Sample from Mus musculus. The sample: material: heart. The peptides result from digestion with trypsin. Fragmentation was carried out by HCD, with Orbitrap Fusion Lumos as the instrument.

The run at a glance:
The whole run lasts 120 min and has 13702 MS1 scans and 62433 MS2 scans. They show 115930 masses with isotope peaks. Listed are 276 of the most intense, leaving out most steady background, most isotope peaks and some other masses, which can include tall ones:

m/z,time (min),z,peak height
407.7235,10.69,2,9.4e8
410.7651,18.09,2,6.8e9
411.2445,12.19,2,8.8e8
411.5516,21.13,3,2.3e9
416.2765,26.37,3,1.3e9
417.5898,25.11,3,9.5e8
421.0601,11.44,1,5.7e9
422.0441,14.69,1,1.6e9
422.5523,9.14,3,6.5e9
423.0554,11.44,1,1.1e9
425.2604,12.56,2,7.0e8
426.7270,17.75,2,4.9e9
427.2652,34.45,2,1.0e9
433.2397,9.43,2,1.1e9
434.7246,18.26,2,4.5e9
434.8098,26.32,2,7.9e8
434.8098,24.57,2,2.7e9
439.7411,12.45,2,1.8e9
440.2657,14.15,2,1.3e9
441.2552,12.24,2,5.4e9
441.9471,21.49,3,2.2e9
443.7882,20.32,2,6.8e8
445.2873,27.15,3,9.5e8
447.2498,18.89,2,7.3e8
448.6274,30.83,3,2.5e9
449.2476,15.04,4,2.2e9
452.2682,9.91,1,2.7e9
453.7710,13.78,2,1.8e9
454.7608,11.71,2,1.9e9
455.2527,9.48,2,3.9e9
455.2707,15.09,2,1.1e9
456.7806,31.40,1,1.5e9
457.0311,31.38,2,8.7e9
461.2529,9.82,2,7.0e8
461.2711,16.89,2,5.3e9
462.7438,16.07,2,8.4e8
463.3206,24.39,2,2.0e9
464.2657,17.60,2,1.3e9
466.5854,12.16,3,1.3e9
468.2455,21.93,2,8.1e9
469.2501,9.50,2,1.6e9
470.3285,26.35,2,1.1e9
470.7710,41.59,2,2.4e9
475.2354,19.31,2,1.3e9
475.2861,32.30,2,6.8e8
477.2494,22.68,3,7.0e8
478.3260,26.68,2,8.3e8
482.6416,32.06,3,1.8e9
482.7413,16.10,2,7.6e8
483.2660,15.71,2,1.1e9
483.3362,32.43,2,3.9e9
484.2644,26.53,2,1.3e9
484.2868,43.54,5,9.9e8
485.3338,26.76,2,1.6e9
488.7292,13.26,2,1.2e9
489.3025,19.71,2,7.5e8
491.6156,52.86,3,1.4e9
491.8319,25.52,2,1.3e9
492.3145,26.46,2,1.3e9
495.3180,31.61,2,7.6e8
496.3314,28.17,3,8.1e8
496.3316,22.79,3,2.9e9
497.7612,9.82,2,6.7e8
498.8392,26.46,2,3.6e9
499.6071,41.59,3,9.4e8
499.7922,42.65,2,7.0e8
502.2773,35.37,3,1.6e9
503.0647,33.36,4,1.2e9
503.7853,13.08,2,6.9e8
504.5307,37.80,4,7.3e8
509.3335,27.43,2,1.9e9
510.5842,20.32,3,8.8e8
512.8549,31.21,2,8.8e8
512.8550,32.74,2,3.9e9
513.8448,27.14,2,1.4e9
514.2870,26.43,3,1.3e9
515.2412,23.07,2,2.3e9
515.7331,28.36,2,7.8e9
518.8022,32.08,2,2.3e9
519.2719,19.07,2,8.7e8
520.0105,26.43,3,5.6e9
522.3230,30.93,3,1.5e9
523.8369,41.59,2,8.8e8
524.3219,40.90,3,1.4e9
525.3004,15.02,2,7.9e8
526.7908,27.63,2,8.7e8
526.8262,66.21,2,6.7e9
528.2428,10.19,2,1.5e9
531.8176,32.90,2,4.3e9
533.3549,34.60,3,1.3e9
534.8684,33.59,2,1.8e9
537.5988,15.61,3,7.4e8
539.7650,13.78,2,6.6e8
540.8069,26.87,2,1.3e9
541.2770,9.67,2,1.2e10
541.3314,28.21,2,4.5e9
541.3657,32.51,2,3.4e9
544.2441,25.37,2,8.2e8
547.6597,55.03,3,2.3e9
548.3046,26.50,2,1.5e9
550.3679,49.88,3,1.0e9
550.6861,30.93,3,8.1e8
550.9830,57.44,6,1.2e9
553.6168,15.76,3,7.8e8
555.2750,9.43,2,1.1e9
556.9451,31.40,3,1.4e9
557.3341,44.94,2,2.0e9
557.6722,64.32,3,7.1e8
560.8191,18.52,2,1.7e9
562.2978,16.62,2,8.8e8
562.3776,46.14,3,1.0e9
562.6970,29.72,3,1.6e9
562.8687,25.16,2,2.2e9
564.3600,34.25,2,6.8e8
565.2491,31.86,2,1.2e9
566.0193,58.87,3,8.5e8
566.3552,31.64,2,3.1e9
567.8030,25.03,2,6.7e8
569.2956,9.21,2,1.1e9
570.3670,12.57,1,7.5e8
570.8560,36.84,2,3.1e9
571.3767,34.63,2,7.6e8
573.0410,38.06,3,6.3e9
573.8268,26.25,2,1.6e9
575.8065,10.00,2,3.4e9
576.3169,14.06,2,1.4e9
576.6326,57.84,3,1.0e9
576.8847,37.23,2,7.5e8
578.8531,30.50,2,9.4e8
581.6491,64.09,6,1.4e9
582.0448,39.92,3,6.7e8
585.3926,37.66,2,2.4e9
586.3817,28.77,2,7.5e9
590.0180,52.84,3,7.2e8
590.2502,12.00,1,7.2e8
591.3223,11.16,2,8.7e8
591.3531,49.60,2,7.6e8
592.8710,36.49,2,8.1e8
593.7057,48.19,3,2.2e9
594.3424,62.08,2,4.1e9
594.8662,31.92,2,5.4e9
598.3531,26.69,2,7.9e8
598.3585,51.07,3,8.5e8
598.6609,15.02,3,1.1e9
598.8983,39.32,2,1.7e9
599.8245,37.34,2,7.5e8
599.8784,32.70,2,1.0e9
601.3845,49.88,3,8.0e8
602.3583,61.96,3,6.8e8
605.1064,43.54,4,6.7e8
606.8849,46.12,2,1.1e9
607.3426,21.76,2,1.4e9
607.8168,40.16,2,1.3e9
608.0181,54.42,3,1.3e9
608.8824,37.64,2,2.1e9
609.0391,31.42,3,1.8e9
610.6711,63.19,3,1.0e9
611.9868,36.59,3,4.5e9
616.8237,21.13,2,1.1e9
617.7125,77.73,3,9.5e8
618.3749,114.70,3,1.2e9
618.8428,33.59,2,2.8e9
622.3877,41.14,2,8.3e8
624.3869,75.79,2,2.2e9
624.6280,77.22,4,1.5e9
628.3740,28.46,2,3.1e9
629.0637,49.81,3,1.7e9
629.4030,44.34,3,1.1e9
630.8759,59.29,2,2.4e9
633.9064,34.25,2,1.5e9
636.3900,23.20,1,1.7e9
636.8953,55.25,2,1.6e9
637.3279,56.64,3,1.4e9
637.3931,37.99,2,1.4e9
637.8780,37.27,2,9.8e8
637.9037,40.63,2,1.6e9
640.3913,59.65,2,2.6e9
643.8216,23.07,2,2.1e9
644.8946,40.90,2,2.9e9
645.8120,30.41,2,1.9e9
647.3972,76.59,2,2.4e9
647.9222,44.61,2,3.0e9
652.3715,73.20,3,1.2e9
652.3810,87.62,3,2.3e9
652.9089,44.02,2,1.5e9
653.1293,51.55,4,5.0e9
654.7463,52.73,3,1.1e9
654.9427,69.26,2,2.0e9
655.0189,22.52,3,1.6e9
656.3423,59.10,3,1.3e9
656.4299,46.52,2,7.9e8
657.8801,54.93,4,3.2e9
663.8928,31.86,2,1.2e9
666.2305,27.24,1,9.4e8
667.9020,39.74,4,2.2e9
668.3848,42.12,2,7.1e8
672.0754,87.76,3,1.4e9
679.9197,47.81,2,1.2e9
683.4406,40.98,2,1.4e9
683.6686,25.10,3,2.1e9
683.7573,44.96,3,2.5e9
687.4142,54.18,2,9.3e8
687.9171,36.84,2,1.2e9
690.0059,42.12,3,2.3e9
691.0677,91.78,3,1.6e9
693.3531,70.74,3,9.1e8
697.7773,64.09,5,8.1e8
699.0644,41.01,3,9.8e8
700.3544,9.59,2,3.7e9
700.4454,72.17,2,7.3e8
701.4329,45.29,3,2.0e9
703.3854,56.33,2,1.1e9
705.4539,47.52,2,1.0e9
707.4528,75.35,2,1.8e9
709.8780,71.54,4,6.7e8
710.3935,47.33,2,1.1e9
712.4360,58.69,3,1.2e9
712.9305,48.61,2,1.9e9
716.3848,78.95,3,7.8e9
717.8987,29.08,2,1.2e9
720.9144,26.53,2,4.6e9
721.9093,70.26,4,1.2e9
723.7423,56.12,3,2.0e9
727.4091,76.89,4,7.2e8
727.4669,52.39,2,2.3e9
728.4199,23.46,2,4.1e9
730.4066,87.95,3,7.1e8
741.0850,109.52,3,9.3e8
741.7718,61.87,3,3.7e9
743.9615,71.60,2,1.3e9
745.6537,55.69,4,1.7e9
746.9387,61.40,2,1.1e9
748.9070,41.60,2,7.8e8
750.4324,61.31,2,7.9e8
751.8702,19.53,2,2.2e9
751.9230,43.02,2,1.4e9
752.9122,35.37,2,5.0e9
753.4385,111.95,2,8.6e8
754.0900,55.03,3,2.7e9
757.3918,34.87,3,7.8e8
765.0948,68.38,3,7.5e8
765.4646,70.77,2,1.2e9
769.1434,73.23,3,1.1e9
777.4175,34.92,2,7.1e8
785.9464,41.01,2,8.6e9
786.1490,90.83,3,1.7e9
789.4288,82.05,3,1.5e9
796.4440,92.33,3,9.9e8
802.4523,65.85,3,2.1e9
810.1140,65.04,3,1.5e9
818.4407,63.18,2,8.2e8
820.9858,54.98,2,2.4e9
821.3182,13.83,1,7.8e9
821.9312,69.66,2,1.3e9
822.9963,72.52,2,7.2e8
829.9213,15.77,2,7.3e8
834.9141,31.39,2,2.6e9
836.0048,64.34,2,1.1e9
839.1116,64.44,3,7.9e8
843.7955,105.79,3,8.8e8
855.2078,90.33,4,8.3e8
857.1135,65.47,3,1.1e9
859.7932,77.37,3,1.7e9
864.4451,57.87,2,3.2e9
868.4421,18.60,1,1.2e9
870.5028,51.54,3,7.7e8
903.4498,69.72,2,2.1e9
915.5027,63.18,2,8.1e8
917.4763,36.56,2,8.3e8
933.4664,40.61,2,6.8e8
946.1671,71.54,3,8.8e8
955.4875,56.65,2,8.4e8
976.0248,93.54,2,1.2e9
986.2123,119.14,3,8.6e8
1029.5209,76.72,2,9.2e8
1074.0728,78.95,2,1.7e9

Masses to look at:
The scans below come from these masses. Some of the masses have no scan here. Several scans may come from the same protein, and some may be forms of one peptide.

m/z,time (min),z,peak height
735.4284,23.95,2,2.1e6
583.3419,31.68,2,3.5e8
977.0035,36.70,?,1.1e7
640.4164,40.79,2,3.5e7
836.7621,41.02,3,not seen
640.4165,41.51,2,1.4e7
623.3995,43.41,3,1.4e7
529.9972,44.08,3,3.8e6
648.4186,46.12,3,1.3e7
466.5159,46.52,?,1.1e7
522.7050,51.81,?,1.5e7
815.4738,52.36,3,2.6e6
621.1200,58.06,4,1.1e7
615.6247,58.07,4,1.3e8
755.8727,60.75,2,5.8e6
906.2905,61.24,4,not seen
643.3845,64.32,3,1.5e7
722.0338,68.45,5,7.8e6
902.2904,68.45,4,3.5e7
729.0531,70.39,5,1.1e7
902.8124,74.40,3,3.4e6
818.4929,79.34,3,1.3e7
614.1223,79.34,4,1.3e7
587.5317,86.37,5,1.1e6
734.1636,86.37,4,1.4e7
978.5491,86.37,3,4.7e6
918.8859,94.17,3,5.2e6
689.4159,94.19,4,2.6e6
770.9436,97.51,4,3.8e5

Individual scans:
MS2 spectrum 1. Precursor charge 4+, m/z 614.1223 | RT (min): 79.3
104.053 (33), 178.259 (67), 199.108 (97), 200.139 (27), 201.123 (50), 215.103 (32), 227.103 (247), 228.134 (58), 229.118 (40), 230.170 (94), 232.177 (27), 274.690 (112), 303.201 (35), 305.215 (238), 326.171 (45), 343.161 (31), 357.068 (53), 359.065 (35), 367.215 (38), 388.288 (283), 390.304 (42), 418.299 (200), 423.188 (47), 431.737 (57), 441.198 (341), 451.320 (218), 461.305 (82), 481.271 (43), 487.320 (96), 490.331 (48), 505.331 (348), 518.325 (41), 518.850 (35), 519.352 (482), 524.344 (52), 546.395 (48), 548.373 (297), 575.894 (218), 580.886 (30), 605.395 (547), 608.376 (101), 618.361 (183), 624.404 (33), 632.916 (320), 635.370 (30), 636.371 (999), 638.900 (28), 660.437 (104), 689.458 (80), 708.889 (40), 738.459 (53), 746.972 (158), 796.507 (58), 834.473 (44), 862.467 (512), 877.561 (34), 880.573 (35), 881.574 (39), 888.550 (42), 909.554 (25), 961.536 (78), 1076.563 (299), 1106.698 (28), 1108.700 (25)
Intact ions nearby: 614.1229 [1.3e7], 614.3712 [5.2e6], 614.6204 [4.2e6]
Call: [TMTpro]-ISMPEVDLNLK[TMTpro]GPK[TMTpro]
Certainty: 99%
From: AHNAK nucleoprotein (Ahnak, E9Q616)
Ions assigned: 636.371 b3 | 605.395 y3 | 862.467 b5 | 519.352 y4 2+ | 505.331 b2 | 441.198 int. PEVD | 632.916 y6 2+ | 1076.563 b7 | 548.373 y2 | 227.103 int. PE | 305.215 intact tag | 451.320 y1 | 575.894 y5 2+ | 418.299 b1 | 618.361 b3-H2O | 746.972 y8 2+ | 274.690 y2 2+ | 660.437 int. NLK[TMTpro] | 608.376 a3 | 199.108 int. PE-CO | 487.320 b2-H2O | 689.458 y7 2+ | 961.536 b6 | 228.134 int. LN | 796.507 y9 2+ | 738.459 y8-NH3 2+ | 201.123 int. EV-CO | 546.395 int. LK[TMTpro] | 490.331 int. K[TMTpro]G | 326.171 int. PEV | 834.473 a5 | 390.304 a1 | 229.118 int. EV | 303.201 y3 2+ | 624.404 y6-NH3 2+ | 104.053 immonium M | 215.103 int. VD | 343.161 int. DLN | 200.139 int. LN-CO | 909.554 y11 2+

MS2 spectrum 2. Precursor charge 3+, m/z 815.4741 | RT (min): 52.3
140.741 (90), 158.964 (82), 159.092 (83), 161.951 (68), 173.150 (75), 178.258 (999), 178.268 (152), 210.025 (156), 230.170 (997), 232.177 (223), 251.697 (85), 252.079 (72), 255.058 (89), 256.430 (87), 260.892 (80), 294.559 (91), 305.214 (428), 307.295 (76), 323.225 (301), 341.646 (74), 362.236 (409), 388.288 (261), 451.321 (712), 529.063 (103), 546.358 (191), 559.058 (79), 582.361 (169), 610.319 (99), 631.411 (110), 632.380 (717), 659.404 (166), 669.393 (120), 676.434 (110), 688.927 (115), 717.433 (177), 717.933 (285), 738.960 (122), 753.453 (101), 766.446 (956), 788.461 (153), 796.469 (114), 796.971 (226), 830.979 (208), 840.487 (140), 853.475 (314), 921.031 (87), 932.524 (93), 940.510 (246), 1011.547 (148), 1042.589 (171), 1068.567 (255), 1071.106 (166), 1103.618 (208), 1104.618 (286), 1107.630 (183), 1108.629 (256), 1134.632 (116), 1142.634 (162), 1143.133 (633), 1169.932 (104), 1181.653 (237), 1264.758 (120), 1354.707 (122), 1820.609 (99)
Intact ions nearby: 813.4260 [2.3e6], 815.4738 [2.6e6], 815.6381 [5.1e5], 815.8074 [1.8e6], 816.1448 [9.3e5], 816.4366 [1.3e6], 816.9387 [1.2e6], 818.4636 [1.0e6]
Call: [TMTpro]-GPSLK[TMTpro]GDLGASSPSMK[TMTpro]
Certainty: 99%
From: AHNAK nucleoprotein (Ahnak, E9Q616)
Ions assigned: 766.446 y4 | 632.380 b7 2+ | 451.321 y1 | 305.214 intact tag | 362.236 b1 | 853.475 y5 | 717.933 b9 2+ isotope | 1068.567 y8 | 940.510 y6 | 1181.653 y9 | 830.979 b12-H2O 2+ | 546.358 b5 2+ | 717.433 b9 2+ | 582.361 y2 | 659.404 b4 | 1011.547 y7 | 669.393 y3 | 688.927 b8 2+ | 796.469 b11 2+ | 631.411 a4

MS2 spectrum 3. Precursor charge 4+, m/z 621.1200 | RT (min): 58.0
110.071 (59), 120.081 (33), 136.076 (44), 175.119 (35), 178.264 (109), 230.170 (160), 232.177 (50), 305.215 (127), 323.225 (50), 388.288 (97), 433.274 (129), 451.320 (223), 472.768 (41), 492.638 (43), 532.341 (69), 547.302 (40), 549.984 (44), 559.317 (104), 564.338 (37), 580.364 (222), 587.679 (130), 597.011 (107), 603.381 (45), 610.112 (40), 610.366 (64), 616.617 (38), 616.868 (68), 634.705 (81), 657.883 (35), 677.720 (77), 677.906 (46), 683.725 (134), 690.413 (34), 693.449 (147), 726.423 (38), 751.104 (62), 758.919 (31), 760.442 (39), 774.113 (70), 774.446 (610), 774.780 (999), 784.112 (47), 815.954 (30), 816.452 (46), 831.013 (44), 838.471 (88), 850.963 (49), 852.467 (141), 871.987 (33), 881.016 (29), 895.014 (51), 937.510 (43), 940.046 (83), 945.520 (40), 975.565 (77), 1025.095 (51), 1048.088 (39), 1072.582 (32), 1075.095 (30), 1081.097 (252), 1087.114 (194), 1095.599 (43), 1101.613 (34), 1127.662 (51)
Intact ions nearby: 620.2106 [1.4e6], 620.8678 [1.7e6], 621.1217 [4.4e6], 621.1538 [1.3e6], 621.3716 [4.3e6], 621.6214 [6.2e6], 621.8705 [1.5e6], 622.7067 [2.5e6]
Call: none found

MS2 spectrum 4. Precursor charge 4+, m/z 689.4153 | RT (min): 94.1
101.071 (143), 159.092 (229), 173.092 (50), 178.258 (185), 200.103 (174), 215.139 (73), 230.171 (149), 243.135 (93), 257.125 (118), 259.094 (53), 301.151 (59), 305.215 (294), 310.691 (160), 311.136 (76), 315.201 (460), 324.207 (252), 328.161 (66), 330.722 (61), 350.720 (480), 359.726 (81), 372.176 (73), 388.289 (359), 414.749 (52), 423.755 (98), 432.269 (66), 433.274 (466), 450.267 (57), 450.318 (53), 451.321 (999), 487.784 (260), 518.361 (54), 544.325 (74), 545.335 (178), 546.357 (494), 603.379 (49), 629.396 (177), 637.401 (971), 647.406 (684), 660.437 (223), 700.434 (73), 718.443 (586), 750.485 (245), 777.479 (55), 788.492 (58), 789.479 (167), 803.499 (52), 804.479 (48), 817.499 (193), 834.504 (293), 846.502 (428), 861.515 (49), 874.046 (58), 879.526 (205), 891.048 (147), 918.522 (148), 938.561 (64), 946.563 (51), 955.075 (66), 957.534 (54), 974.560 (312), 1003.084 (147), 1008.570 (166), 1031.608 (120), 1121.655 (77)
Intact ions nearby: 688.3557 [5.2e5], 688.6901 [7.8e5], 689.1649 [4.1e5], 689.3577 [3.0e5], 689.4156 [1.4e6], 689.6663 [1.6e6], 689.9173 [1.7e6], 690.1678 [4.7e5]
Call: [TMTpro]-QITAQQINK[TMTpro]LEELWK[TMTpro]
Certainty: 99%
From: Regulator of nonsense transcripts 1 (Upf1, Q9EPU0)
Ions assigned: 451.321 y1 | 637.401 y2 | 647.406 b3 | 718.443 b4 | 546.357 b2 | 433.274 b1 | 846.502 b5 | 974.560 b6 | 305.215 intact tag | 834.504 y8 2+ | 750.485 y3 | 159.092 immonium W | 660.437 int. INK[TMTpro] | 879.526 y4 | 817.499 b9 2+ | 629.396 b3-H2O | 200.103 int. AQ | 789.479 int. NK[TMTpro]LE | 1008.570 y5 | 310.691 y2-NH3 2+ | 891.048 y9 2+ | 1003.084 b12 2+ | 101.071 immonium Q | 257.125 int. QQ | 243.135 int. LE | 1121.655 y6 | 215.139 int. IT | 372.176 int. LEE | 700.434 b4-H2O | 955.075 y10 2+ | 328.161 int. AQQ | 938.561 b11 2+ | 301.151 int. TAQ | 788.492 int. QINK[TMTpro] | 874.046 b10 2+ | 777.479 y7 2+ | 518.361 a2 | 957.534 b6-NH3 | 259.094 int. EE | 946.563 y10-NH3 2+ | 173.092 int. TA | 861.515 y4-H2O | 804.479 int. K[TMTpro]LEE

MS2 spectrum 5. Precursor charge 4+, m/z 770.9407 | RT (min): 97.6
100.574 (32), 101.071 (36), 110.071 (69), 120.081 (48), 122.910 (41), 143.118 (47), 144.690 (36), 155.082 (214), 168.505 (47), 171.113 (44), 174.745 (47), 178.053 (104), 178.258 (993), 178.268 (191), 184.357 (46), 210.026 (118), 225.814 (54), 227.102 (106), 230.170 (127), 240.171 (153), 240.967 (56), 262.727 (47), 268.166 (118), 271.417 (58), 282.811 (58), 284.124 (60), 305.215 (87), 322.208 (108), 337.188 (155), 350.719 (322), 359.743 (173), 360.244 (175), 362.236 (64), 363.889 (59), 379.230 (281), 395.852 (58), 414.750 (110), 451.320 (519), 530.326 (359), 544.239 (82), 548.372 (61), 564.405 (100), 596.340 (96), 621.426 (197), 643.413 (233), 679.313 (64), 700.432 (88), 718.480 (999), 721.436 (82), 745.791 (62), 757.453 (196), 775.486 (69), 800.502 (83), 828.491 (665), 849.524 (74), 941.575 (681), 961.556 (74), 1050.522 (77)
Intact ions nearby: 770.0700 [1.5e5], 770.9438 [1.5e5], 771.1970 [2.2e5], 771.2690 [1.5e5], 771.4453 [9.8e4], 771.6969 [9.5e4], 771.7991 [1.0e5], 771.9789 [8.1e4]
Call: [TMTpro]-GPAIGGALPGISIQGPEGNLQMPGIK[TMTpro]
Certainty: 90%
From: AHNAK nucleoprotein (Ahnak, E9Q616)
Ions assigned: 718.480 y4 | 941.575 b8 | 828.491 b7 | 451.320 y1 | 530.326 b3 | 643.413 b4 | 155.082 int. PG | 621.426 y3 | 757.453 b6 | 359.743 y4 2+ | 268.166 int. LPG | 227.102 int. PE | 564.405 y2 | 596.340 int. PGISIQ | 700.432 b5 | 305.215 intact tag | 800.502 a7 | 849.524 y5 | 362.236 b1 | 284.124 int. GPE | 143.118 int. IG-CO | 171.113 int. IG | 101.071 immonium Q

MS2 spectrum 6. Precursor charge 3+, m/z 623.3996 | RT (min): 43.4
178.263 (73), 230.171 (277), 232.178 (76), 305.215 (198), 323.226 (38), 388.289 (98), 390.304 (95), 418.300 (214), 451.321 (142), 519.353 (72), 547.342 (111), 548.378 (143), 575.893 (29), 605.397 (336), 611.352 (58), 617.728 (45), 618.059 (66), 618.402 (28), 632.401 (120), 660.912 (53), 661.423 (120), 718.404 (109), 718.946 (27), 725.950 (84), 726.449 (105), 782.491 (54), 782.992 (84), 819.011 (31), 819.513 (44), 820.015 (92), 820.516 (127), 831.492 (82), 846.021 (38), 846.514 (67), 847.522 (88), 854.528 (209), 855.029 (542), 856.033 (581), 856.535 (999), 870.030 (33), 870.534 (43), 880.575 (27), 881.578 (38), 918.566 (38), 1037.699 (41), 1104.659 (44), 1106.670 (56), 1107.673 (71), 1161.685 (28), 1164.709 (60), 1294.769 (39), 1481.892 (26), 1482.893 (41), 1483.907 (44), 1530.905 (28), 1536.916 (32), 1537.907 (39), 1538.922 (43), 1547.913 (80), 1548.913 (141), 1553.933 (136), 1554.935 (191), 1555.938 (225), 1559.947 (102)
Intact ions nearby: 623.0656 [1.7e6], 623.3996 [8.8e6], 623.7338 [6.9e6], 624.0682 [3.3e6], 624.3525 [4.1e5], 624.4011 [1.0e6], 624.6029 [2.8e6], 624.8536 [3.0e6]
Call: [TMTpro]-IEGNLK[TMTpro]GPK[TMTpro]
Certainty: 99%
From: AHNAK nucleoprotein (Ahnak, E9Q616)
Ions assigned: 605.397 y3 | 418.300 b1 | 305.215 intact tag | 548.378 y2 | 451.321 y1 | 661.423 y7 2+ | 632.401 b6 2+ | 547.342 b2 | 718.404 b4 | 726.449 y8 2+ isotope | 390.304 a1 | 725.950 y8 2+ | 831.492 b5 | 519.353 y4 2+ | 618.059 p-NH3 3+ isotope | 660.912 b7 2+ | 617.728 p-NH3 3+ | 1037.699 y4 | 575.893 y5 2+

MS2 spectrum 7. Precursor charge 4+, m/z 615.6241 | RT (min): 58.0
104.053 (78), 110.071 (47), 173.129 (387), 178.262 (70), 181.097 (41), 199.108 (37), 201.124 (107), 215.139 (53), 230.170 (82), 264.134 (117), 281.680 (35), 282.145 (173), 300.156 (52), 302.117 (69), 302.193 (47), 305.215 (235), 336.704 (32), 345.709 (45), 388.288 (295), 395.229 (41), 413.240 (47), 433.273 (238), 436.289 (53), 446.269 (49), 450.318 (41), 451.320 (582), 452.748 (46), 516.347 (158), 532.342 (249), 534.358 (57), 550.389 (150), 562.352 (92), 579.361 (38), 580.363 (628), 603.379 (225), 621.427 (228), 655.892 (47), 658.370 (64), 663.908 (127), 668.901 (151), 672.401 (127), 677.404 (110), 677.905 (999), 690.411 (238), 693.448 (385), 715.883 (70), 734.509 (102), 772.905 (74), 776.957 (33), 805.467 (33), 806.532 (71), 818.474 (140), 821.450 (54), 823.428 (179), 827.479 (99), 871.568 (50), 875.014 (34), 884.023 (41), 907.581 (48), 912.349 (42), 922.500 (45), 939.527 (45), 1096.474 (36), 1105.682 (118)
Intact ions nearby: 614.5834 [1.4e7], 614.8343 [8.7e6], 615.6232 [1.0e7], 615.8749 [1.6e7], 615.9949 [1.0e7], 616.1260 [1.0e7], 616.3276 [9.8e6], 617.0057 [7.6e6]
Call: [TMTpro]-QVASMTK[TMTpro]PTTIIEK[TMTpro]
Certainty: 99%
From: Fatty acid-binding protein, heart (Fabp3, P11404)
Ions assigned: 677.905 b7 2+ | 580.363 y2 | 451.320 y1 | 693.448 y3 | 532.342 b2 | 690.411 b4 | 433.273 b1 | 305.215 intact tag | 603.379 b3 | 282.145 int. PTT-H2O | 516.347 int. TK[TMTpro]-H2O | 668.901 b7-H2O 2+ | 818.474 b10-H2O 2+ | 672.401 b4-H2O | 1105.682 y7 | 827.479 b10 2+ | 562.352 y2-H2O | 104.053 immonium M | 806.532 y4 | 534.358 int. TK[TMTpro] | 821.450 b5 | 215.139 int. TI | 300.156 int. PTT | 907.581 y5 | 413.240 int. PTTI | 922.500 b6 | 181.097 int. PT-H2O | 884.023 b11 2+ | 199.108 int. PT | 281.680 y2-H2O 2+ | 875.014 b11-H2O 2+ | 776.957 b9 2+

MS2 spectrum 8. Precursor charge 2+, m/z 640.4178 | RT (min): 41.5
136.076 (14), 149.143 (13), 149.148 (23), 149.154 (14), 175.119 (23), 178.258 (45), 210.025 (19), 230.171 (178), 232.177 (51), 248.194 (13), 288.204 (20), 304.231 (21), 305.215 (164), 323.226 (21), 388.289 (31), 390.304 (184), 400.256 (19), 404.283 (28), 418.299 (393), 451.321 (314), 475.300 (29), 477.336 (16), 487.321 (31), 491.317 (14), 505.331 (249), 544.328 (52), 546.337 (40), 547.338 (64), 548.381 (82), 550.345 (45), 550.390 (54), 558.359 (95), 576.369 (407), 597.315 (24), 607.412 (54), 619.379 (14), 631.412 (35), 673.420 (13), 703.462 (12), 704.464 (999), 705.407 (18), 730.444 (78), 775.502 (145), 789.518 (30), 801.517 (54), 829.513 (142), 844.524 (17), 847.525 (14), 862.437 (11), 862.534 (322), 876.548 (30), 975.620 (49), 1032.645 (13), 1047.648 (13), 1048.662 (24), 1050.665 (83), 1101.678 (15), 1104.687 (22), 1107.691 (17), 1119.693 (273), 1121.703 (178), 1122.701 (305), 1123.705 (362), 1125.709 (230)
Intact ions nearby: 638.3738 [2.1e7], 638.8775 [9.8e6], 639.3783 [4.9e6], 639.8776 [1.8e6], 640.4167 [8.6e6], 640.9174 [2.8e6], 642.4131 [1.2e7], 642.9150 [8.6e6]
Call: [TMTpro]-ISAPGVK[TMTpro]
Certainty: 99%
From: AHNAK nucleoprotein (Ahnak, E9Q616)
Ions assigned: 704.464 y4 | 576.369 b3 | 418.299 b1 | 862.534 y6 | 451.321 y1 | 505.331 b2 | 390.304 a1 | 305.215 intact tag | 775.502 y5 | 829.513 b6 | 558.359 b3-H2O | 730.444 b5 | 801.517 a6 | 607.412 y3 | 550.390 y2 | 631.412 p-H2O 2+ | 487.321 b2-H2O | 844.524 y6-H2O | 477.336 a2 | 673.420 b4

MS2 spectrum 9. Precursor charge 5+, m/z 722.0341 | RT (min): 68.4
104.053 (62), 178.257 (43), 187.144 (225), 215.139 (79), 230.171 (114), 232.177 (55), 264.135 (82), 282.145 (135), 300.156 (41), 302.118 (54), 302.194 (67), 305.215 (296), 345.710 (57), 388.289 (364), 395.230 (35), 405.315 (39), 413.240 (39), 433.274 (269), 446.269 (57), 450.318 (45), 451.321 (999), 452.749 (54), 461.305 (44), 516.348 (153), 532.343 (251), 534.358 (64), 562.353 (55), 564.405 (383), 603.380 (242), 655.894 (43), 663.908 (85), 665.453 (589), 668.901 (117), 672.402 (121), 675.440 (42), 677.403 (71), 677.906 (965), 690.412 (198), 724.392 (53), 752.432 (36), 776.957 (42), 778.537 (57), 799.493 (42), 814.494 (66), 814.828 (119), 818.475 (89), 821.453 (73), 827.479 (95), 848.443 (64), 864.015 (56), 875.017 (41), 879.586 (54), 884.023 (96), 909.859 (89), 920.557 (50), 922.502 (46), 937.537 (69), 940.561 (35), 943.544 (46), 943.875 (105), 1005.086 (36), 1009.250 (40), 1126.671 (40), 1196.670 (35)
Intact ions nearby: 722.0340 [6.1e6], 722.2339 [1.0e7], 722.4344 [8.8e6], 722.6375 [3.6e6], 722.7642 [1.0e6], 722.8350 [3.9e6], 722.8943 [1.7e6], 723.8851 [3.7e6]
Compared with scan 7, this peptide measures about 1146.67 Da heavier. Recurring here: that scan's b4, b5, b6, b7 2+, b9 2+, b10 2+, b11 2+ and y1.
Call: [TMTpro]-QVASMTK[TMTpro]PTTIIEK[TMTpro]NGDTITIK[TMTpro]
Certainty: 99%
From: Fatty acid-binding protein, heart (Fabp3, P11404)
Ions assigned: 451.321 y1 | 677.906 b7 2+ | 665.453 y3 | 564.405 y2 | 305.215 intact tag | 433.274 b1 | 532.343 b2 | 603.380 b3 | 187.144 int. TI-CO | 690.412 b4 | 516.348 int. TK[TMTpro]-H2O | 282.145 int. PTT-H2O | 672.402 b4-H2O | 814.828 b14 3+ isotope | 668.901 b7-H2O 2+ | 943.875 b18 3+ isotope | 884.023 b11 2+ | 827.479 b10 2+ | 909.859 b17 3+ | 818.475 b10-H2O 2+ | 215.139 int. TI | 821.453 b5 | 814.494 b14 3+ | 534.358 int. TK[TMTpro] | 104.053 immonium M | 778.537 y4 | 864.015 y10 2+ | 562.353 int. EK[TMTpro] | 879.586 y5 | 920.557 y11 2+ | 943.544 b18 3+ | 922.502 b6 | 776.957 b9 2+ | 675.440 int. IEK[TMTpro] | 799.493 y9 2+ | 875.017 b11-H2O 2+ | 300.156 int. PTT | 1126.671 y15 2+ | 413.240 int. PTTI | 1005.086 b13 2+ | 752.432 int. SMTK[TMTpro] | 940.561 b12 2+

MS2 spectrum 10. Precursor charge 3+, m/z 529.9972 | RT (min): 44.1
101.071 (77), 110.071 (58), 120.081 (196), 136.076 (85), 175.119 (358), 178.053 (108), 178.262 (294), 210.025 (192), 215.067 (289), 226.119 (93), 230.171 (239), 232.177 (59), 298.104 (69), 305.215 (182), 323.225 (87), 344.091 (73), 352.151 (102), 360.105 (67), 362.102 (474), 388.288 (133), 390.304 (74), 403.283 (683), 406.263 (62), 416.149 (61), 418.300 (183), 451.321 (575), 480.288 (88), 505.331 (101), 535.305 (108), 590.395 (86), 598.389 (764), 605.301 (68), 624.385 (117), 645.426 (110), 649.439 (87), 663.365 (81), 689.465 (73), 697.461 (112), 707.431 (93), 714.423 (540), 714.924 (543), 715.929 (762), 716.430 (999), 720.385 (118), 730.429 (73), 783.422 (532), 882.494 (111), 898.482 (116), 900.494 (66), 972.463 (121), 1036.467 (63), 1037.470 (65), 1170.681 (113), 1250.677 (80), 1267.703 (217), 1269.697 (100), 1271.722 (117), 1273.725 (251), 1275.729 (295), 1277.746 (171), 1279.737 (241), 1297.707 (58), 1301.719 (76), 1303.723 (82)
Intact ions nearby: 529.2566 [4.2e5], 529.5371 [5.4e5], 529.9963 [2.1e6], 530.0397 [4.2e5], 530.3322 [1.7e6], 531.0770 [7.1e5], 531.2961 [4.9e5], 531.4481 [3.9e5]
Call: [TMTpro]-ISYDVVK[TMTpro]R
Certainty: 98%
From: Coatomer subunit gamma-2 (Copg2, Q9QXK3)
Ions assigned: 403.283 y4 2+ | 783.422 b4 | 175.119 y1 | 418.300 b1 | 305.215 intact tag | 1170.681 y7 | 882.494 b5 | 505.331 b2 | 707.431 b7 2+ | 590.395 y2-NH3 | 136.076 immonium Y | 390.304 a1 | 689.465 y3-NH3

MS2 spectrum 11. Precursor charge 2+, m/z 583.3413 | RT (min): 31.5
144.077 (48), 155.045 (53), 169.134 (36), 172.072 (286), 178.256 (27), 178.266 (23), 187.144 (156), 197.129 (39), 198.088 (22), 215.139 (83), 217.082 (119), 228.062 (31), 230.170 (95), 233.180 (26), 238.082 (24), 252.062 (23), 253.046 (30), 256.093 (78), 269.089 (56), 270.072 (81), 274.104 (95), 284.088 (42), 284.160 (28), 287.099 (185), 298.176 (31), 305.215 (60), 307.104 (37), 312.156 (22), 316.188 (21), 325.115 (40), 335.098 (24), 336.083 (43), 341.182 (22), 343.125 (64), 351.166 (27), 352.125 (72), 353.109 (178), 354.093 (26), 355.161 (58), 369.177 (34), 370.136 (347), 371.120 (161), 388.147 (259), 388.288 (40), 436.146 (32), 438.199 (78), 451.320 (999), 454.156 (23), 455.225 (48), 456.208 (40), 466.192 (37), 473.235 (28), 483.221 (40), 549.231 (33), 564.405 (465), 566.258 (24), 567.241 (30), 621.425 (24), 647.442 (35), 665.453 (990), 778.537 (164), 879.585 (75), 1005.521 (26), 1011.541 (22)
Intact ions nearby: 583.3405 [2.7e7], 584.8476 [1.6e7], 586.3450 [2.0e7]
Relative to scan 9, this peptide measures about 2440.47 Da lighter. Shared peaks include scan 9's y1, y2, y3, y4 and y5.
Call: NGDTITIK[TMTpro]
Certainty: 99%
From: Fatty acid-binding protein, heart (Fabp3, P11404)
Ions assigned: 451.320 y1 | 665.453 y3 | 564.405 y2 | 370.136 b4-H2O | 172.072 b2 | 388.147 b4 | 287.099 b3 | 778.537 y4 | 371.120 b4-NH3 | 187.144 int. TI-CO | 217.082 int. DT | 274.104 int. GDT | 215.139 int. TI | 270.072 b3-NH3 | 256.093 int. GDT-H2O | 879.585 y5 | 305.215 intact tag | 269.089 b3-H2O | 155.045 b2-NH3 | 144.077 a2 | 483.221 b5-H2O | 197.129 int. TI-H2O | 647.442 y3-H2O | 298.176 int. TIT-H2O | 316.188 int. TIT

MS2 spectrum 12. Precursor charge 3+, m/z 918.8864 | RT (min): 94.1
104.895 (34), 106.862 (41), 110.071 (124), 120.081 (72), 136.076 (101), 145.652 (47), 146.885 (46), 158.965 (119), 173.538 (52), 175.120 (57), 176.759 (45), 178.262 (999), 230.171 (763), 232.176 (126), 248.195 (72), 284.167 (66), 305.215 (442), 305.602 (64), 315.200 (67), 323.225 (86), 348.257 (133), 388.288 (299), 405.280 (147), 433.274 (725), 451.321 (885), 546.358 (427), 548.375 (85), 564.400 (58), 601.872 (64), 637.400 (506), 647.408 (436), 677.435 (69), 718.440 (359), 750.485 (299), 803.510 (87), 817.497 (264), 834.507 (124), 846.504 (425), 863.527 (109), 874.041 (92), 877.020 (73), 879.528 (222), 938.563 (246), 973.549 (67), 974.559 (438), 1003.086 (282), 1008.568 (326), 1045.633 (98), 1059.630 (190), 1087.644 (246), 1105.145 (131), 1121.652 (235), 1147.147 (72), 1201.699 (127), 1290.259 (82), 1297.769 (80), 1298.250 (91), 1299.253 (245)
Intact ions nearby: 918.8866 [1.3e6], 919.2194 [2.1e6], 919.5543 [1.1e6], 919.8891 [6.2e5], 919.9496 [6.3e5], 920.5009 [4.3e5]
The same neutral mass as scan 4, in a different charge state and at about the same time. Shared peaks include that scan's b12 2+, y1, y2, y3, y4, y5, y6 and y8 2+.
Call: [TMTpro]-QITAQQINK[TMTpro]LEELWK[TMTpro]
Certainty: 99%
From: Regulator of nonsense transcripts 1 (Upf1, Q9EPU0)
Ions assigned: 451.321 y1 | 433.274 b1 | 637.400 y2 | 305.215 intact tag | 974.559 b6 | 647.408 b3 | 546.358 b2 | 846.504 b5 | 718.440 b4 | 1008.568 y5 | 750.485 y3 | 1003.086 b12 2+ | 817.497 b9 2+ | 938.563 b11 2+ | 1087.644 b7 | 1121.652 y6 | 879.528 y4 | 1059.630 b13 2+ | 405.280 a1 | 1105.145 y13 2+ | 1201.699 b8 | 834.507 y8 2+ | 874.041 b10 2+

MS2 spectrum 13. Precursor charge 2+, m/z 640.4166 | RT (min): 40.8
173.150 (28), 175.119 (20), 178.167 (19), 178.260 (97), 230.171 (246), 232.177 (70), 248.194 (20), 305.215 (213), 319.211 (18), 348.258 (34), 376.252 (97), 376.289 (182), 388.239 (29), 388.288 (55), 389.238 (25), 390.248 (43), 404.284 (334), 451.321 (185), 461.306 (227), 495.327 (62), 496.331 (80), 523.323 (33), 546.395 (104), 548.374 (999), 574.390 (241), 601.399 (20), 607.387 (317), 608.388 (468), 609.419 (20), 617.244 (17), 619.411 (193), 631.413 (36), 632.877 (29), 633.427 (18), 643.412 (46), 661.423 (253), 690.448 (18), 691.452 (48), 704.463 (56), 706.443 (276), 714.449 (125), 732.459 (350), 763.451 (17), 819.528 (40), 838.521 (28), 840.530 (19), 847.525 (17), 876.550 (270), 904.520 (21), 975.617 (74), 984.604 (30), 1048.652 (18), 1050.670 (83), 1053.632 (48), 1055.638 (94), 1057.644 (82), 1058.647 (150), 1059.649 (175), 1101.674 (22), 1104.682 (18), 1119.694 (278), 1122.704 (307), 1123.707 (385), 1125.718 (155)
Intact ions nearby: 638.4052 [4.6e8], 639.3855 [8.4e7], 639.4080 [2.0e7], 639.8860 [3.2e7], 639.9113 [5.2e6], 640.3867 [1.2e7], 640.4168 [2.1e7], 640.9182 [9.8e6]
Call: [TMTpro]-VGISAPK[TMTpro]
Certainty: 99%
From: AHNAK nucleoprotein (Ahnak, E9Q616)
Ions assigned: 548.374 y2 | 732.459 b5 | 404.284 b1 | 706.443 y4 | 876.550 y6 | 661.423 b4 | 574.390 b3 | 461.306 b2 | 305.215 intact tag | 619.411 y3 | 451.321 y1 | 376.289 a1 | 714.449 b5-H2O | 546.395 a3 | 704.463 a5 | 643.412 b4-H2O | 819.528 y5 | 631.413 p-H2O 2+ | 601.399 y3-H2O | 633.427 a4

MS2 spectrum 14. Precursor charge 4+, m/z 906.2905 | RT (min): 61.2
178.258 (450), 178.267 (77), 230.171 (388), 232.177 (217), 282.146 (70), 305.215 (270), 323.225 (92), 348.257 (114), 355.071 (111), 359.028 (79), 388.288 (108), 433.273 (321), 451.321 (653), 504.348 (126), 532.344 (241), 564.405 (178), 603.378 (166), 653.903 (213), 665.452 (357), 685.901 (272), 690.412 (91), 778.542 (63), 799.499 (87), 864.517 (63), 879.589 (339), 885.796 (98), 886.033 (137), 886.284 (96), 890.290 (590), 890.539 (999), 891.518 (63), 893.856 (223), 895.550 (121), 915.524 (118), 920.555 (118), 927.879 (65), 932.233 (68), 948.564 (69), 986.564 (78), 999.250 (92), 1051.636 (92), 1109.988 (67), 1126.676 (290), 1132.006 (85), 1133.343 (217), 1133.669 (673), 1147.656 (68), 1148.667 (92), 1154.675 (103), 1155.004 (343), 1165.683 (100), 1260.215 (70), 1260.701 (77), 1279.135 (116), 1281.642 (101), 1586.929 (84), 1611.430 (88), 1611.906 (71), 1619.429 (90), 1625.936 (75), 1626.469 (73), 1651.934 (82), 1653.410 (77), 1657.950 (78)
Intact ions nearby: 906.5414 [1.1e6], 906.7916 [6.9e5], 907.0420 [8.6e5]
Compared with scan 9, the neutral mass is about 16.00 Da heavier. Recurring here: scan 9's y1, y2, y3, y4, y5, y9 2+, y11 2+ and y15 2+. Shifted by that mass, divided by the ion's charge: that scan's b7 2+ to 685.901, b12 2+ to 948.564.
Call: [TMTpro]-QVASM[Oxidation]TK[TMTpro]PTTIIEK[TMTpro]NGDTITIK[TMTpro]
Certainty: 99%
From: Fatty acid-binding protein, heart (Fabp3, P11404)
Ions assigned: 890.539 p-CH4SO 4+ isotope | 451.321 y1 | 890.290 p-CH4SO 4+ | 665.452 y3 | 879.589 y5 | 433.273 b1 | 1126.676 y15 2+ | 685.901 b7 2+ | 305.215 intact tag | 532.344 b2 | 564.405 y2 | 603.378 b3 | 504.348 a2 | 895.550 y16 3+ | 920.555 y11 2+ | 1165.683 y8 | 1148.667 y8-NH3 | 1051.636 y7 | 690.412 b4 | 799.499 y9 2+ | 1586.929 y21-NH3 2+ | 1651.934 b10-H2O | 986.564 b19 3+ | 948.564 b12 2+ | 1147.656 y8-H2O | 778.542 y4

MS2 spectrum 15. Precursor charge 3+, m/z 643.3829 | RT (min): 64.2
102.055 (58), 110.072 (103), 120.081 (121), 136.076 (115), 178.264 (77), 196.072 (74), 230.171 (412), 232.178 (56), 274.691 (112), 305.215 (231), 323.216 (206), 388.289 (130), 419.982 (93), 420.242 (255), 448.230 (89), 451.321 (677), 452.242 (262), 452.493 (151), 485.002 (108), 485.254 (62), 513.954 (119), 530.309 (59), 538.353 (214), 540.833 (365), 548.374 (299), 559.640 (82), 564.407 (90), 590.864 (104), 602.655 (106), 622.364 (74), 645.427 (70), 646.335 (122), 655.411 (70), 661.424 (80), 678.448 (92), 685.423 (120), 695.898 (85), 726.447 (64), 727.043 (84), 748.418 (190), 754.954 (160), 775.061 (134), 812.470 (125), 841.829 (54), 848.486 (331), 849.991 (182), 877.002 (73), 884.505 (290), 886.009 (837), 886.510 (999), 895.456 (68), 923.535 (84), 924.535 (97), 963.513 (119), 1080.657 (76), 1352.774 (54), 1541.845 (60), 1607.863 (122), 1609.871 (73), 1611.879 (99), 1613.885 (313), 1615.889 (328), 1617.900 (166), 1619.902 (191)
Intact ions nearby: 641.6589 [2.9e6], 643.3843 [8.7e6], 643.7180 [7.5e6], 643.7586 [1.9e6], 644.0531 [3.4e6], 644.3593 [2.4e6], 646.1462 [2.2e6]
Call: [TMTpro]-DLK[TMTpro]DYFSK[TMTpro]
Certainty: 99%
From: Heterogeneous nuclear ribonucleoprotein D0 (Hnrnpd, Q60668)
Ions assigned: 451.321 y1 | 540.833 b4 2+ | 848.486 y4 | 420.242 b1 | 305.215 intact tag | 538.353 y2 | 754.954 y7 2+ | 120.081 immonium F | 685.423 y3 | 963.513 y5 | 136.076 immonium Y | 695.898 b6 2+ | 661.424 int. LK[TMTpro]D | 1080.657 b4 | 622.364 b5 2+

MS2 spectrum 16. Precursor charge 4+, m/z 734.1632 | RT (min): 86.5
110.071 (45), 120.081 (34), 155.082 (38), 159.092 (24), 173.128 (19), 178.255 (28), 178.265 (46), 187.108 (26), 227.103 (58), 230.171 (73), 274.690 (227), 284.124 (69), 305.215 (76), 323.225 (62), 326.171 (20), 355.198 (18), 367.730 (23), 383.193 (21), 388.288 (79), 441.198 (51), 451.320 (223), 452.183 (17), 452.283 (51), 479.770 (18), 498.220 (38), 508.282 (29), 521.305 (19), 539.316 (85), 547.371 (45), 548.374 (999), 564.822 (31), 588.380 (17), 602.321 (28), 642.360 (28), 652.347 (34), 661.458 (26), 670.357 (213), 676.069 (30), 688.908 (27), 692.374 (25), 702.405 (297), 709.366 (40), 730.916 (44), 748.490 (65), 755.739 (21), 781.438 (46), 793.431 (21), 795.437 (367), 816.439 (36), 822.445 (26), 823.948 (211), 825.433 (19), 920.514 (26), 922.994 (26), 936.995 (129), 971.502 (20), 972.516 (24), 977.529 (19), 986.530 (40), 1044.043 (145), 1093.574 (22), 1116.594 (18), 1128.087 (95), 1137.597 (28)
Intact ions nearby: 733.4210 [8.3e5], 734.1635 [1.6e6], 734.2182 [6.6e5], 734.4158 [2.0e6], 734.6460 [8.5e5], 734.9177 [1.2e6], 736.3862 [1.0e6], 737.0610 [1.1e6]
Call: [TMTpro]-FSMPGFK[TMTpro]GEGPEVDVSLPK[TMTpro]
Certainty: 99%
From: AHNAK nucleoprotein (Ahnak, E9Q616)
Ions assigned: 548.374 y2 | 795.437 b9 2+ | 702.405 b7 2+ | 274.690 y2 2+ | 451.320 y1 | 670.357 b3 | 823.948 b10 2+ | 1044.043 b14 2+ | 936.995 b12 2+ | 1128.087 b16-H2O 2+ | 539.316 b2 | 305.215 intact tag | 284.124 int. EGP | 748.490 y4 | 227.103 int. PE | 441.198 int. PEVD | 452.283 b1 | 730.916 b8 2+ | 986.530 b13 2+ | 155.082 int. PG | 652.347 b3-H2O | 120.081 immonium F | 642.360 a3 | 187.108 int. VS | 661.458 y3 | 920.514 int. PGFK[TMTpro]GE | 1093.574 b15 2+ | 383.193 int. GPEV | 971.502 b6 | 326.171 int. PEV | 977.529 b13-H2O 2+ | 521.305 b2-H2O

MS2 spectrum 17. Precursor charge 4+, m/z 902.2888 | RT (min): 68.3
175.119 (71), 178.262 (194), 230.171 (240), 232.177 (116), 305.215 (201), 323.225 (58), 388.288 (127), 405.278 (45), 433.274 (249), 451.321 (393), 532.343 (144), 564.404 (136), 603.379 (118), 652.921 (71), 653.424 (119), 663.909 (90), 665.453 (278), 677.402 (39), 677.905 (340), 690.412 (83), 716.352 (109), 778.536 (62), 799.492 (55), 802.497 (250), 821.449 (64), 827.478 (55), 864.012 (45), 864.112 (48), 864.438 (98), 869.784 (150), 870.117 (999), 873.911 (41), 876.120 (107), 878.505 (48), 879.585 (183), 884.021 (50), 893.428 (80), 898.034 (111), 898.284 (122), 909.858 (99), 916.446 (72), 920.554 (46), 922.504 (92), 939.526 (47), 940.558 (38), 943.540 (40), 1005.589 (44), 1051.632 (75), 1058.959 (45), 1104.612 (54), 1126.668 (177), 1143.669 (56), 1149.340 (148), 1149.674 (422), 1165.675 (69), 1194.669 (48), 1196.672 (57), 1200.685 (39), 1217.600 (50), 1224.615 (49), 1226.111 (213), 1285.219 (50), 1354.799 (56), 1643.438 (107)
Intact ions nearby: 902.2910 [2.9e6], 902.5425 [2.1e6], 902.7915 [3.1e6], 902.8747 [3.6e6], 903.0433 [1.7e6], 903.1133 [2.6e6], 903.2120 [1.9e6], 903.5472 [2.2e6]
Same neutral mass as scan 9, in a different charge state and at about the same time. Recurring here: scan 9's y2, y3, y4, y5, y9 2+, y10 2+, y11 2+ and y15 2+.
Call: [TMTpro]-QVASMTK[TMTpro]PTTIIEK[TMTpro]NGDTITIK[TMTpro]
Certainty: 99%
From: Fatty acid-binding protein, heart (Fabp3, P11404)
Ions assigned: 451.321 y1 | 677.905 b7 2+ | 665.453 y3 | 433.274 b1 | 305.215 intact tag | 879.585 y5 | 1126.668 y15 2+ | 532.343 b2 | 564.404 y2 | 898.284 p-NH3 4+ isotope | 603.379 b3 | 898.034 p-NH3 4+ | 909.858 b17 3+ | 922.504 b6 | 690.412 b4 | 1051.632 y7 | 1165.675 y8 | 821.449 b5 | 778.536 y4 | 1354.799 b7 | 827.478 b10 2+ | 799.492 y9 2+ | 884.021 b11 2+ | 920.554 y11 2+ | 864.012 y10 2+ | 405.278 a1 | 943.540 b18 3+ | 940.558 b12 2+

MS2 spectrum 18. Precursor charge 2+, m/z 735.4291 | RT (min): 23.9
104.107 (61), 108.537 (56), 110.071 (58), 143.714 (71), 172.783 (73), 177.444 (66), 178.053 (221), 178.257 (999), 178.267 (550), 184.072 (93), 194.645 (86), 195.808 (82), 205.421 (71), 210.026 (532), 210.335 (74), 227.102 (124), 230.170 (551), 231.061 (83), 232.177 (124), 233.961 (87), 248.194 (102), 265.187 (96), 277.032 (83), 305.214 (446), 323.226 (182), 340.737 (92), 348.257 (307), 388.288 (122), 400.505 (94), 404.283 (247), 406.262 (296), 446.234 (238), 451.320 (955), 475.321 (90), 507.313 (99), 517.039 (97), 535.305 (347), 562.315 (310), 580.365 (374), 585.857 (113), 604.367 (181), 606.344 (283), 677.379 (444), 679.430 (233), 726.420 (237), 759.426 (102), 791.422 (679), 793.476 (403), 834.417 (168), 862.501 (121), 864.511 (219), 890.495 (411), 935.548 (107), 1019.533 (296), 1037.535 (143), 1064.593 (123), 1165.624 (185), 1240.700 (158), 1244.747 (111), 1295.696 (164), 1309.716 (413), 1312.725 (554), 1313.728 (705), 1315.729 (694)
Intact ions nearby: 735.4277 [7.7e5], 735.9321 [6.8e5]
Call: [TMTpro]-TEAANVEK[TMTpro]
Certainty: 99%
From: Regulator of nonsense transcripts 1 (Upf1, Q9EPU0)
Ions assigned: 451.320 y1 | 791.422 b5 | 305.214 intact tag | 677.379 b4 | 890.495 b6 | 793.476 y4 | 580.365 y2 | 535.305 b2 | 1019.533 b7 | 406.262 b1 | 606.344 b3 | 726.420 p-H2O 2+ | 679.430 y3 | 864.511 y5 | 1064.593 y7 | 862.501 a6 | 935.548 y6 | 507.313 a2

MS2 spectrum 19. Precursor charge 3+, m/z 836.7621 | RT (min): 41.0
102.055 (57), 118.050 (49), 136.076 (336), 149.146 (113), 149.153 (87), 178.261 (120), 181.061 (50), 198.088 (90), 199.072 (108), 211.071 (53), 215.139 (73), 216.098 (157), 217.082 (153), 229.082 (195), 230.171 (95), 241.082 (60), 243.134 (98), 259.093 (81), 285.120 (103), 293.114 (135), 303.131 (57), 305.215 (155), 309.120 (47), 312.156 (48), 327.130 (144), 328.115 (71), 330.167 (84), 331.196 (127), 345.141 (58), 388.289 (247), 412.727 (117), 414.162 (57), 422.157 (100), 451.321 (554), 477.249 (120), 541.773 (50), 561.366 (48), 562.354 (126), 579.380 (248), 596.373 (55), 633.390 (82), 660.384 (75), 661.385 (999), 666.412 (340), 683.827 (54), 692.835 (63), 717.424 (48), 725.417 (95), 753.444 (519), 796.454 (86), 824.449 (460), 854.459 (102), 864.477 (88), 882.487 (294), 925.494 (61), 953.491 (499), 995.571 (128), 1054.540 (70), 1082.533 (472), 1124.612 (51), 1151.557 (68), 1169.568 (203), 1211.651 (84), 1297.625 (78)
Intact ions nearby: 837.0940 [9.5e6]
Call: no confident match

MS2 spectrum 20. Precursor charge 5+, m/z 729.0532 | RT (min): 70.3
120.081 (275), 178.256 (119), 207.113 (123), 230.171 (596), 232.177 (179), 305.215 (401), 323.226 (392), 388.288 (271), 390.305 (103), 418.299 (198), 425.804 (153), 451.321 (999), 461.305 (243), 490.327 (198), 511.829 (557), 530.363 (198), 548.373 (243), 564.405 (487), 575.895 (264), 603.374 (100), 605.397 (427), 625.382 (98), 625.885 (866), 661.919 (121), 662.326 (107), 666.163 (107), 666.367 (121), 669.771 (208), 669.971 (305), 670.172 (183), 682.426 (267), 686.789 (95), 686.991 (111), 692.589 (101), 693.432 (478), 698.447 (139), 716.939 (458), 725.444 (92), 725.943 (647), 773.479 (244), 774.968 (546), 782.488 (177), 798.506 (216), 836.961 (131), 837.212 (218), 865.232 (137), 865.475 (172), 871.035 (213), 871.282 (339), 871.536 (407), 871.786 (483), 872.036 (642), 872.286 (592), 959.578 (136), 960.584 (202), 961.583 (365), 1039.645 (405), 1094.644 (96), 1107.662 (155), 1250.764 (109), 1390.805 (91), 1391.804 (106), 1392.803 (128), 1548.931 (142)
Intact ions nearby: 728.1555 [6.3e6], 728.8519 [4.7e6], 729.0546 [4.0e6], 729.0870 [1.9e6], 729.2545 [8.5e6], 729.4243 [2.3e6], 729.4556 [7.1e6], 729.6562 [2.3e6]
Call: [TMTpro]-IK[TMTpro]GDLDISIPK[TMTpro]PEGDLK[TMTpro]GPK[TMTpro]
Certainty: 99%
From: AHNAK nucleoprotein (Ahnak, E9Q616)
Ions assigned: 451.321 y1 | 625.885 b6 2+ | 725.943 b8 2+ | 511.829 b4 2+ | 774.968 y9 2+ | 693.432 y11 3+ | 716.939 b8-H2O 2+ | 605.397 y3 | 1039.645 y11 2+ | 305.215 intact tag | 682.426 b7 2+ | 575.895 y5 2+ | 773.479 b9-H2O 2+ | 548.373 y2 | 418.299 b1 | 530.363 y2-H2O | 782.488 b9 2+ | 425.804 b2 2+ | 1548.931 y9 | 698.447 b11 3+ | 661.919 y7 2+ | 1250.764 b6 | 390.305 a1

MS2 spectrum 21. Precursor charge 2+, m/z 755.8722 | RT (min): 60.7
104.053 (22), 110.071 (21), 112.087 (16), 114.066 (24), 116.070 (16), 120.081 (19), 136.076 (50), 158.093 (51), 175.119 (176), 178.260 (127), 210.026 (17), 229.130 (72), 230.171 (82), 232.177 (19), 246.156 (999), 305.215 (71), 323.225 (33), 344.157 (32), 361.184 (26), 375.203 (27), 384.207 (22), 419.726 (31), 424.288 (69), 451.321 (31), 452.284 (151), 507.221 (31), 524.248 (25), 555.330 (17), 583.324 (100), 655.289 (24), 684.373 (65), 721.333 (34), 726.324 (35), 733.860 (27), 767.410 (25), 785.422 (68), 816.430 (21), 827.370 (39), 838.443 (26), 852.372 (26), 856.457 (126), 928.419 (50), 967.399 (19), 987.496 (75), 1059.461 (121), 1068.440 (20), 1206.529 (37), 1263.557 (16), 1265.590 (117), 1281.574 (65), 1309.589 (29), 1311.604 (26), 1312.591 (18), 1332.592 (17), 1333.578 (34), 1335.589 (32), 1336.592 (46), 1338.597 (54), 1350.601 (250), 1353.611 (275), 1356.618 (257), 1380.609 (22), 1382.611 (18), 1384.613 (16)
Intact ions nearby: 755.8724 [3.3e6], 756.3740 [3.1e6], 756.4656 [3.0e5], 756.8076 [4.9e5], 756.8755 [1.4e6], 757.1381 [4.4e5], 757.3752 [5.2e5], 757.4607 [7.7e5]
Call: [TMTpro]-FMTTAMYDAR
Certainty: 99%
From: Regulator of nonsense transcripts 1 (Upf1, Q9EPU0)
Ions assigned: 246.156 y2 | 175.119 y1 | 452.284 b1 | 856.457 b5 | 1059.461 y9 | 1265.590 b8 | 583.324 b2 | 987.496 b6 | 229.130 y2-NH3 | 305.215 intact tag | 424.288 a1 | 785.422 b4 | 684.373 b3 | 158.093 y1-NH3 | 136.076 immonium Y | 928.419 y8 | 827.370 y7 | 726.324 y6 | 344.157 y3-NH3 | 507.221 y4-NH3 | 361.184 y3 | 838.443 b5-H2O | 767.410 b4-H2O | 524.248 y4 | 655.289 y5 | 104.053 immonium M | 120.081 immonium F | 555.330 a2 | 112.087 immonium R-NH3

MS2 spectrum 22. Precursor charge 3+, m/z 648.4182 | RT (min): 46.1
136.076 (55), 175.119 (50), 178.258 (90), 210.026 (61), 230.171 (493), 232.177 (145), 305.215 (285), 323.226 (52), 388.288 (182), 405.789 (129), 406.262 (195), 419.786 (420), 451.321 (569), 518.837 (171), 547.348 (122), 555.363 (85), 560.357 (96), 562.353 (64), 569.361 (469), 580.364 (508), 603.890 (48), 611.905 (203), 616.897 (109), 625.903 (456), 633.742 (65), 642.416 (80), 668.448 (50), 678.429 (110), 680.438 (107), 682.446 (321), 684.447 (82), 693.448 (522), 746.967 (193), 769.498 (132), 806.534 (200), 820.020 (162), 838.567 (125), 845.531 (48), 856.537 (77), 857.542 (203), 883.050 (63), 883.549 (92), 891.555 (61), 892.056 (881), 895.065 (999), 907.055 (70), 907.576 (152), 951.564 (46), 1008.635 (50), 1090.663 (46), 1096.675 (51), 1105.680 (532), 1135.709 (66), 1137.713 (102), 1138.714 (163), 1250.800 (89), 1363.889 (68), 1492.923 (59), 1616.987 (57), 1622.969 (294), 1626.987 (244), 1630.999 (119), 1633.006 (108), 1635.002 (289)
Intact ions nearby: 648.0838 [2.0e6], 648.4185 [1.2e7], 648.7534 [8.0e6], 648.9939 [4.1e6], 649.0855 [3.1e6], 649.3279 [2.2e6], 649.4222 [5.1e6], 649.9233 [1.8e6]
Relative to scan 7, the neutral mass is about 516.23 Da lighter. Recurring here: scan 7's y1, y2, y3, y4, y5 and y7. Moved by the same mass, divided by the ion's charge: that scan's b6 to 406.262 (b1 here), b7 2+ to 419.786 (b2 2+ here), b9 2+ to 518.837 (b4 2+ here), b10 2+ to 569.361 (b5 2+ here), b11 2+ to 625.903 (b6 2+ here).
Call: [TMTpro]-TK[TMTpro]PTTIIEK[TMTpro]
Certainty: 99%
From: Fatty acid-binding protein, heart (Fabp3, P11404)
Ions assigned: 451.321 y1 | 1105.680 y7 | 693.448 y3 | 580.364 y2 | 569.361 b5 2+ | 625.903 b6 2+ | 419.786 b2 2+ | 682.446 b7 2+ | 305.215 intact tag | 806.534 y4 | 406.262 b1 | 746.967 b8 2+ | 518.837 b4 2+ | 907.576 y5 | 769.498 y8 2+ | 838.567 b2 | 616.897 b6-H2O 2+ | 1137.713 b5 | 560.357 b5-H2O 2+ | 1250.800 b6 | 642.416 p-H2O 3+ | 1363.889 b7 | 562.353 y2-H2O | 1492.923 b8 | 1008.635 y6

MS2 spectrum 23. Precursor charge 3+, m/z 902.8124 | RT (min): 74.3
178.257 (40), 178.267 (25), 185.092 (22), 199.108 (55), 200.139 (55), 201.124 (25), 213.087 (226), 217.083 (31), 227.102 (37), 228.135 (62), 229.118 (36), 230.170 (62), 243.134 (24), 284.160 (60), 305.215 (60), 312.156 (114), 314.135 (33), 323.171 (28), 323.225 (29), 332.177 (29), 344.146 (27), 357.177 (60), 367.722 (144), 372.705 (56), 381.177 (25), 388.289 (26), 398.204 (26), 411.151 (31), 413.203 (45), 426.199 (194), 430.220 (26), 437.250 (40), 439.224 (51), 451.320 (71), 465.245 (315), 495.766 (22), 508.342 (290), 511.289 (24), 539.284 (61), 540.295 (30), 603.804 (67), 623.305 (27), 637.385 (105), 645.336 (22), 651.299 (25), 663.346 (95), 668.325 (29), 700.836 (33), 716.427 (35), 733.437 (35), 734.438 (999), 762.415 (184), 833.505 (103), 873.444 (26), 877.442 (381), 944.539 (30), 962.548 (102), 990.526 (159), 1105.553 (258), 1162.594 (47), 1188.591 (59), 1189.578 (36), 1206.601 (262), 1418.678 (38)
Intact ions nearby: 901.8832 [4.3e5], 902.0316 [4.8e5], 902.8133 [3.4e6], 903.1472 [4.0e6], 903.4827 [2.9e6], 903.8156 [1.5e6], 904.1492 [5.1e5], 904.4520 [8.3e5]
Call: [TMTpro]-C[Carbamidomethyl]PTVDIDTPDVNIEVPEGK[TMTpro]
Certainty: 99%
From: AHNAK nucleoprotein (Ahnak, E9Q616)
Ions assigned: 734.438 y4 | 877.442 b5 | 465.245 b1 | 508.342 y2 | 1206.601 b8 | 1105.553 b7 | 213.087 int. PD | 426.199 int. PDVN | 762.415 b4 | 990.526 b6 | 367.722 y4 2+ | 312.156 int. PDV | 637.385 y3 | 833.505 y5 | 962.548 y6 | 663.346 b3 | 451.320 y1 | 228.135 int. NI | 539.284 int. PDVNI | 357.177 int. NIE | 305.215 intact tag | 1188.591 b8-H2O | 199.108 int. PT | 200.139 int. NI-CO | 413.203 int. PTVD | 437.250 a1 | 1418.678 b10 | 227.102 int. PE | 229.118 int. DI | 716.427 y4-H2O | 314.135 int. DTP | 217.083 int. DT | 944.539 y6-H2O | 668.325 int. PDVNIE | 344.146 int. DID | 201.124 int. TV | 243.134 int. IE | 185.092 int. PD-CO | 645.336 b3-H2O

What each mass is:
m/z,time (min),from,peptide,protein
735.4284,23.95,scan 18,[TMTpro]-TEAANVEK[TMTpro],Upf1
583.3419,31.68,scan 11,NGDTITIK[TMTpro],Fabp3
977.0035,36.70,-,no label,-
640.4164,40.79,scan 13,[TMTpro]-VGISAPK[TMTpro],Ahnak
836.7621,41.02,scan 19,no label,-
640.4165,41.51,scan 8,[TMTpro]-ISAPGVK[TMTpro],Ahnak
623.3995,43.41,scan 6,[TMTpro]-IEGNLK[TMTpro]GPK[TMTpro],Ahnak
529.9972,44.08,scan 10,[TMTpro]-ISYDVVK[TMTpro]R,Copg2
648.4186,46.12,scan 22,[TMTpro]-TK[TMTpro]PTTIIEK[TMTpro],Fabp3
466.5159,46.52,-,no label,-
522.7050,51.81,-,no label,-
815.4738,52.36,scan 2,[TMTpro]-GPSLK[TMTpro]GDLGASSPSMK[TMTpro],Ahnak
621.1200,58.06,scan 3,no label,-
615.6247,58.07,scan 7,[TMTpro]-QVASMTK[TMTpro]PTTIIEK[TMTpro],Fabp3
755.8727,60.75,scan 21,[TMTpro]-FMTTAMYDAR,Upf1
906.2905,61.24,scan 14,[TMTpro]-QVASM[Oxidation]TK[TMTpro]PTTIIEK[TMTpro]NGDTITIK[TMTpro],Fabp3
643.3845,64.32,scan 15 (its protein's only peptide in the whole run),[TMTpro]-DLK[TMTpro]DYFSK[TMTpro],Hnrnpd (rests on one peptide)
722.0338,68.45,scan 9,[TMTpro]-QVASMTK[TMTpro]PTTIIEK[TMTpro]NGDTITIK[TMTpro],Fabp3
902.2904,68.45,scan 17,[TMTpro]-QVASMTK[TMTpro]PTTIIEK[TMTpro]NGDTITIK[TMTpro],Fabp3
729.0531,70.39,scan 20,[TMTpro]-IK[TMTpro]GDLDISIPK[TMTpro]PEGDLK[TMTpro]GPK[TMTpro],Ahnak
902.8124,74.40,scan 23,[TMTpro]-C[Carbamidomethyl]PTVDIDTPDVNIEVPEGK[TMTpro],Ahnak
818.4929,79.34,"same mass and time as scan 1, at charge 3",[TMTpro]-ISMPEVDLNLK[TMTpro]GPK[TMTpro],Ahnak
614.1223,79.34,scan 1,[TMTpro]-ISMPEVDLNLK[TMTpro]GPK[TMTpro],Ahnak
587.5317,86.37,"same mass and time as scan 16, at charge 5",[TMTpro]-FSMPGFK[TMTpro]GEGPEVDVSLPK[TMTpro],Ahnak
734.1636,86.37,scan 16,[TMTpro]-FSMPGFK[TMTpro]GEGPEVDVSLPK[TMTpro],Ahnak
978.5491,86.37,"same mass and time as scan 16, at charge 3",[TMTpro]-FSMPGFK[TMTpro]GEGPEVDVSLPK[TMTpro],Ahnak
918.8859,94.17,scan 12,[TMTpro]-QITAQQINK[TMTpro]LEELWK[TMTpro],Upf1
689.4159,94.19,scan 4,[TMTpro]-QITAQQINK[TMTpro]LEELWK[TMTpro],Upf1
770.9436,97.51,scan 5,[TMTpro]-GPAIGGALPGISIQGPEGNLQMPGIK[TMTpro],Ahnak

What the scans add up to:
- Scans 1, 2, 5, 6, 8, 13, 16, 20 and 23: 9 peptides of AHNAK nucleoprotein (Ahnak, E9Q616). These scans cover residues 3338-3356, 4201-4219, 4311-4330, 4371-4384, 4708-4714, 4935-4943, 5021-5027, 5088-5103 and 5253-5278 of its 5656 residues.
- Scans 4, 12, 18 and 21: 3 peptides of Regulator of nonsense transcripts 1 (Upf1, Q9EPU0). These scans cover residues 251-265, 774-781 and 935-944 of its 1124 residues.
- Scans 7, 9, 11, 14, 17 and 22: 4 peptides of Fatty acid-binding protein, heart (Fabp3, P11404). These scans cover residues 32-53 of its 133 residues.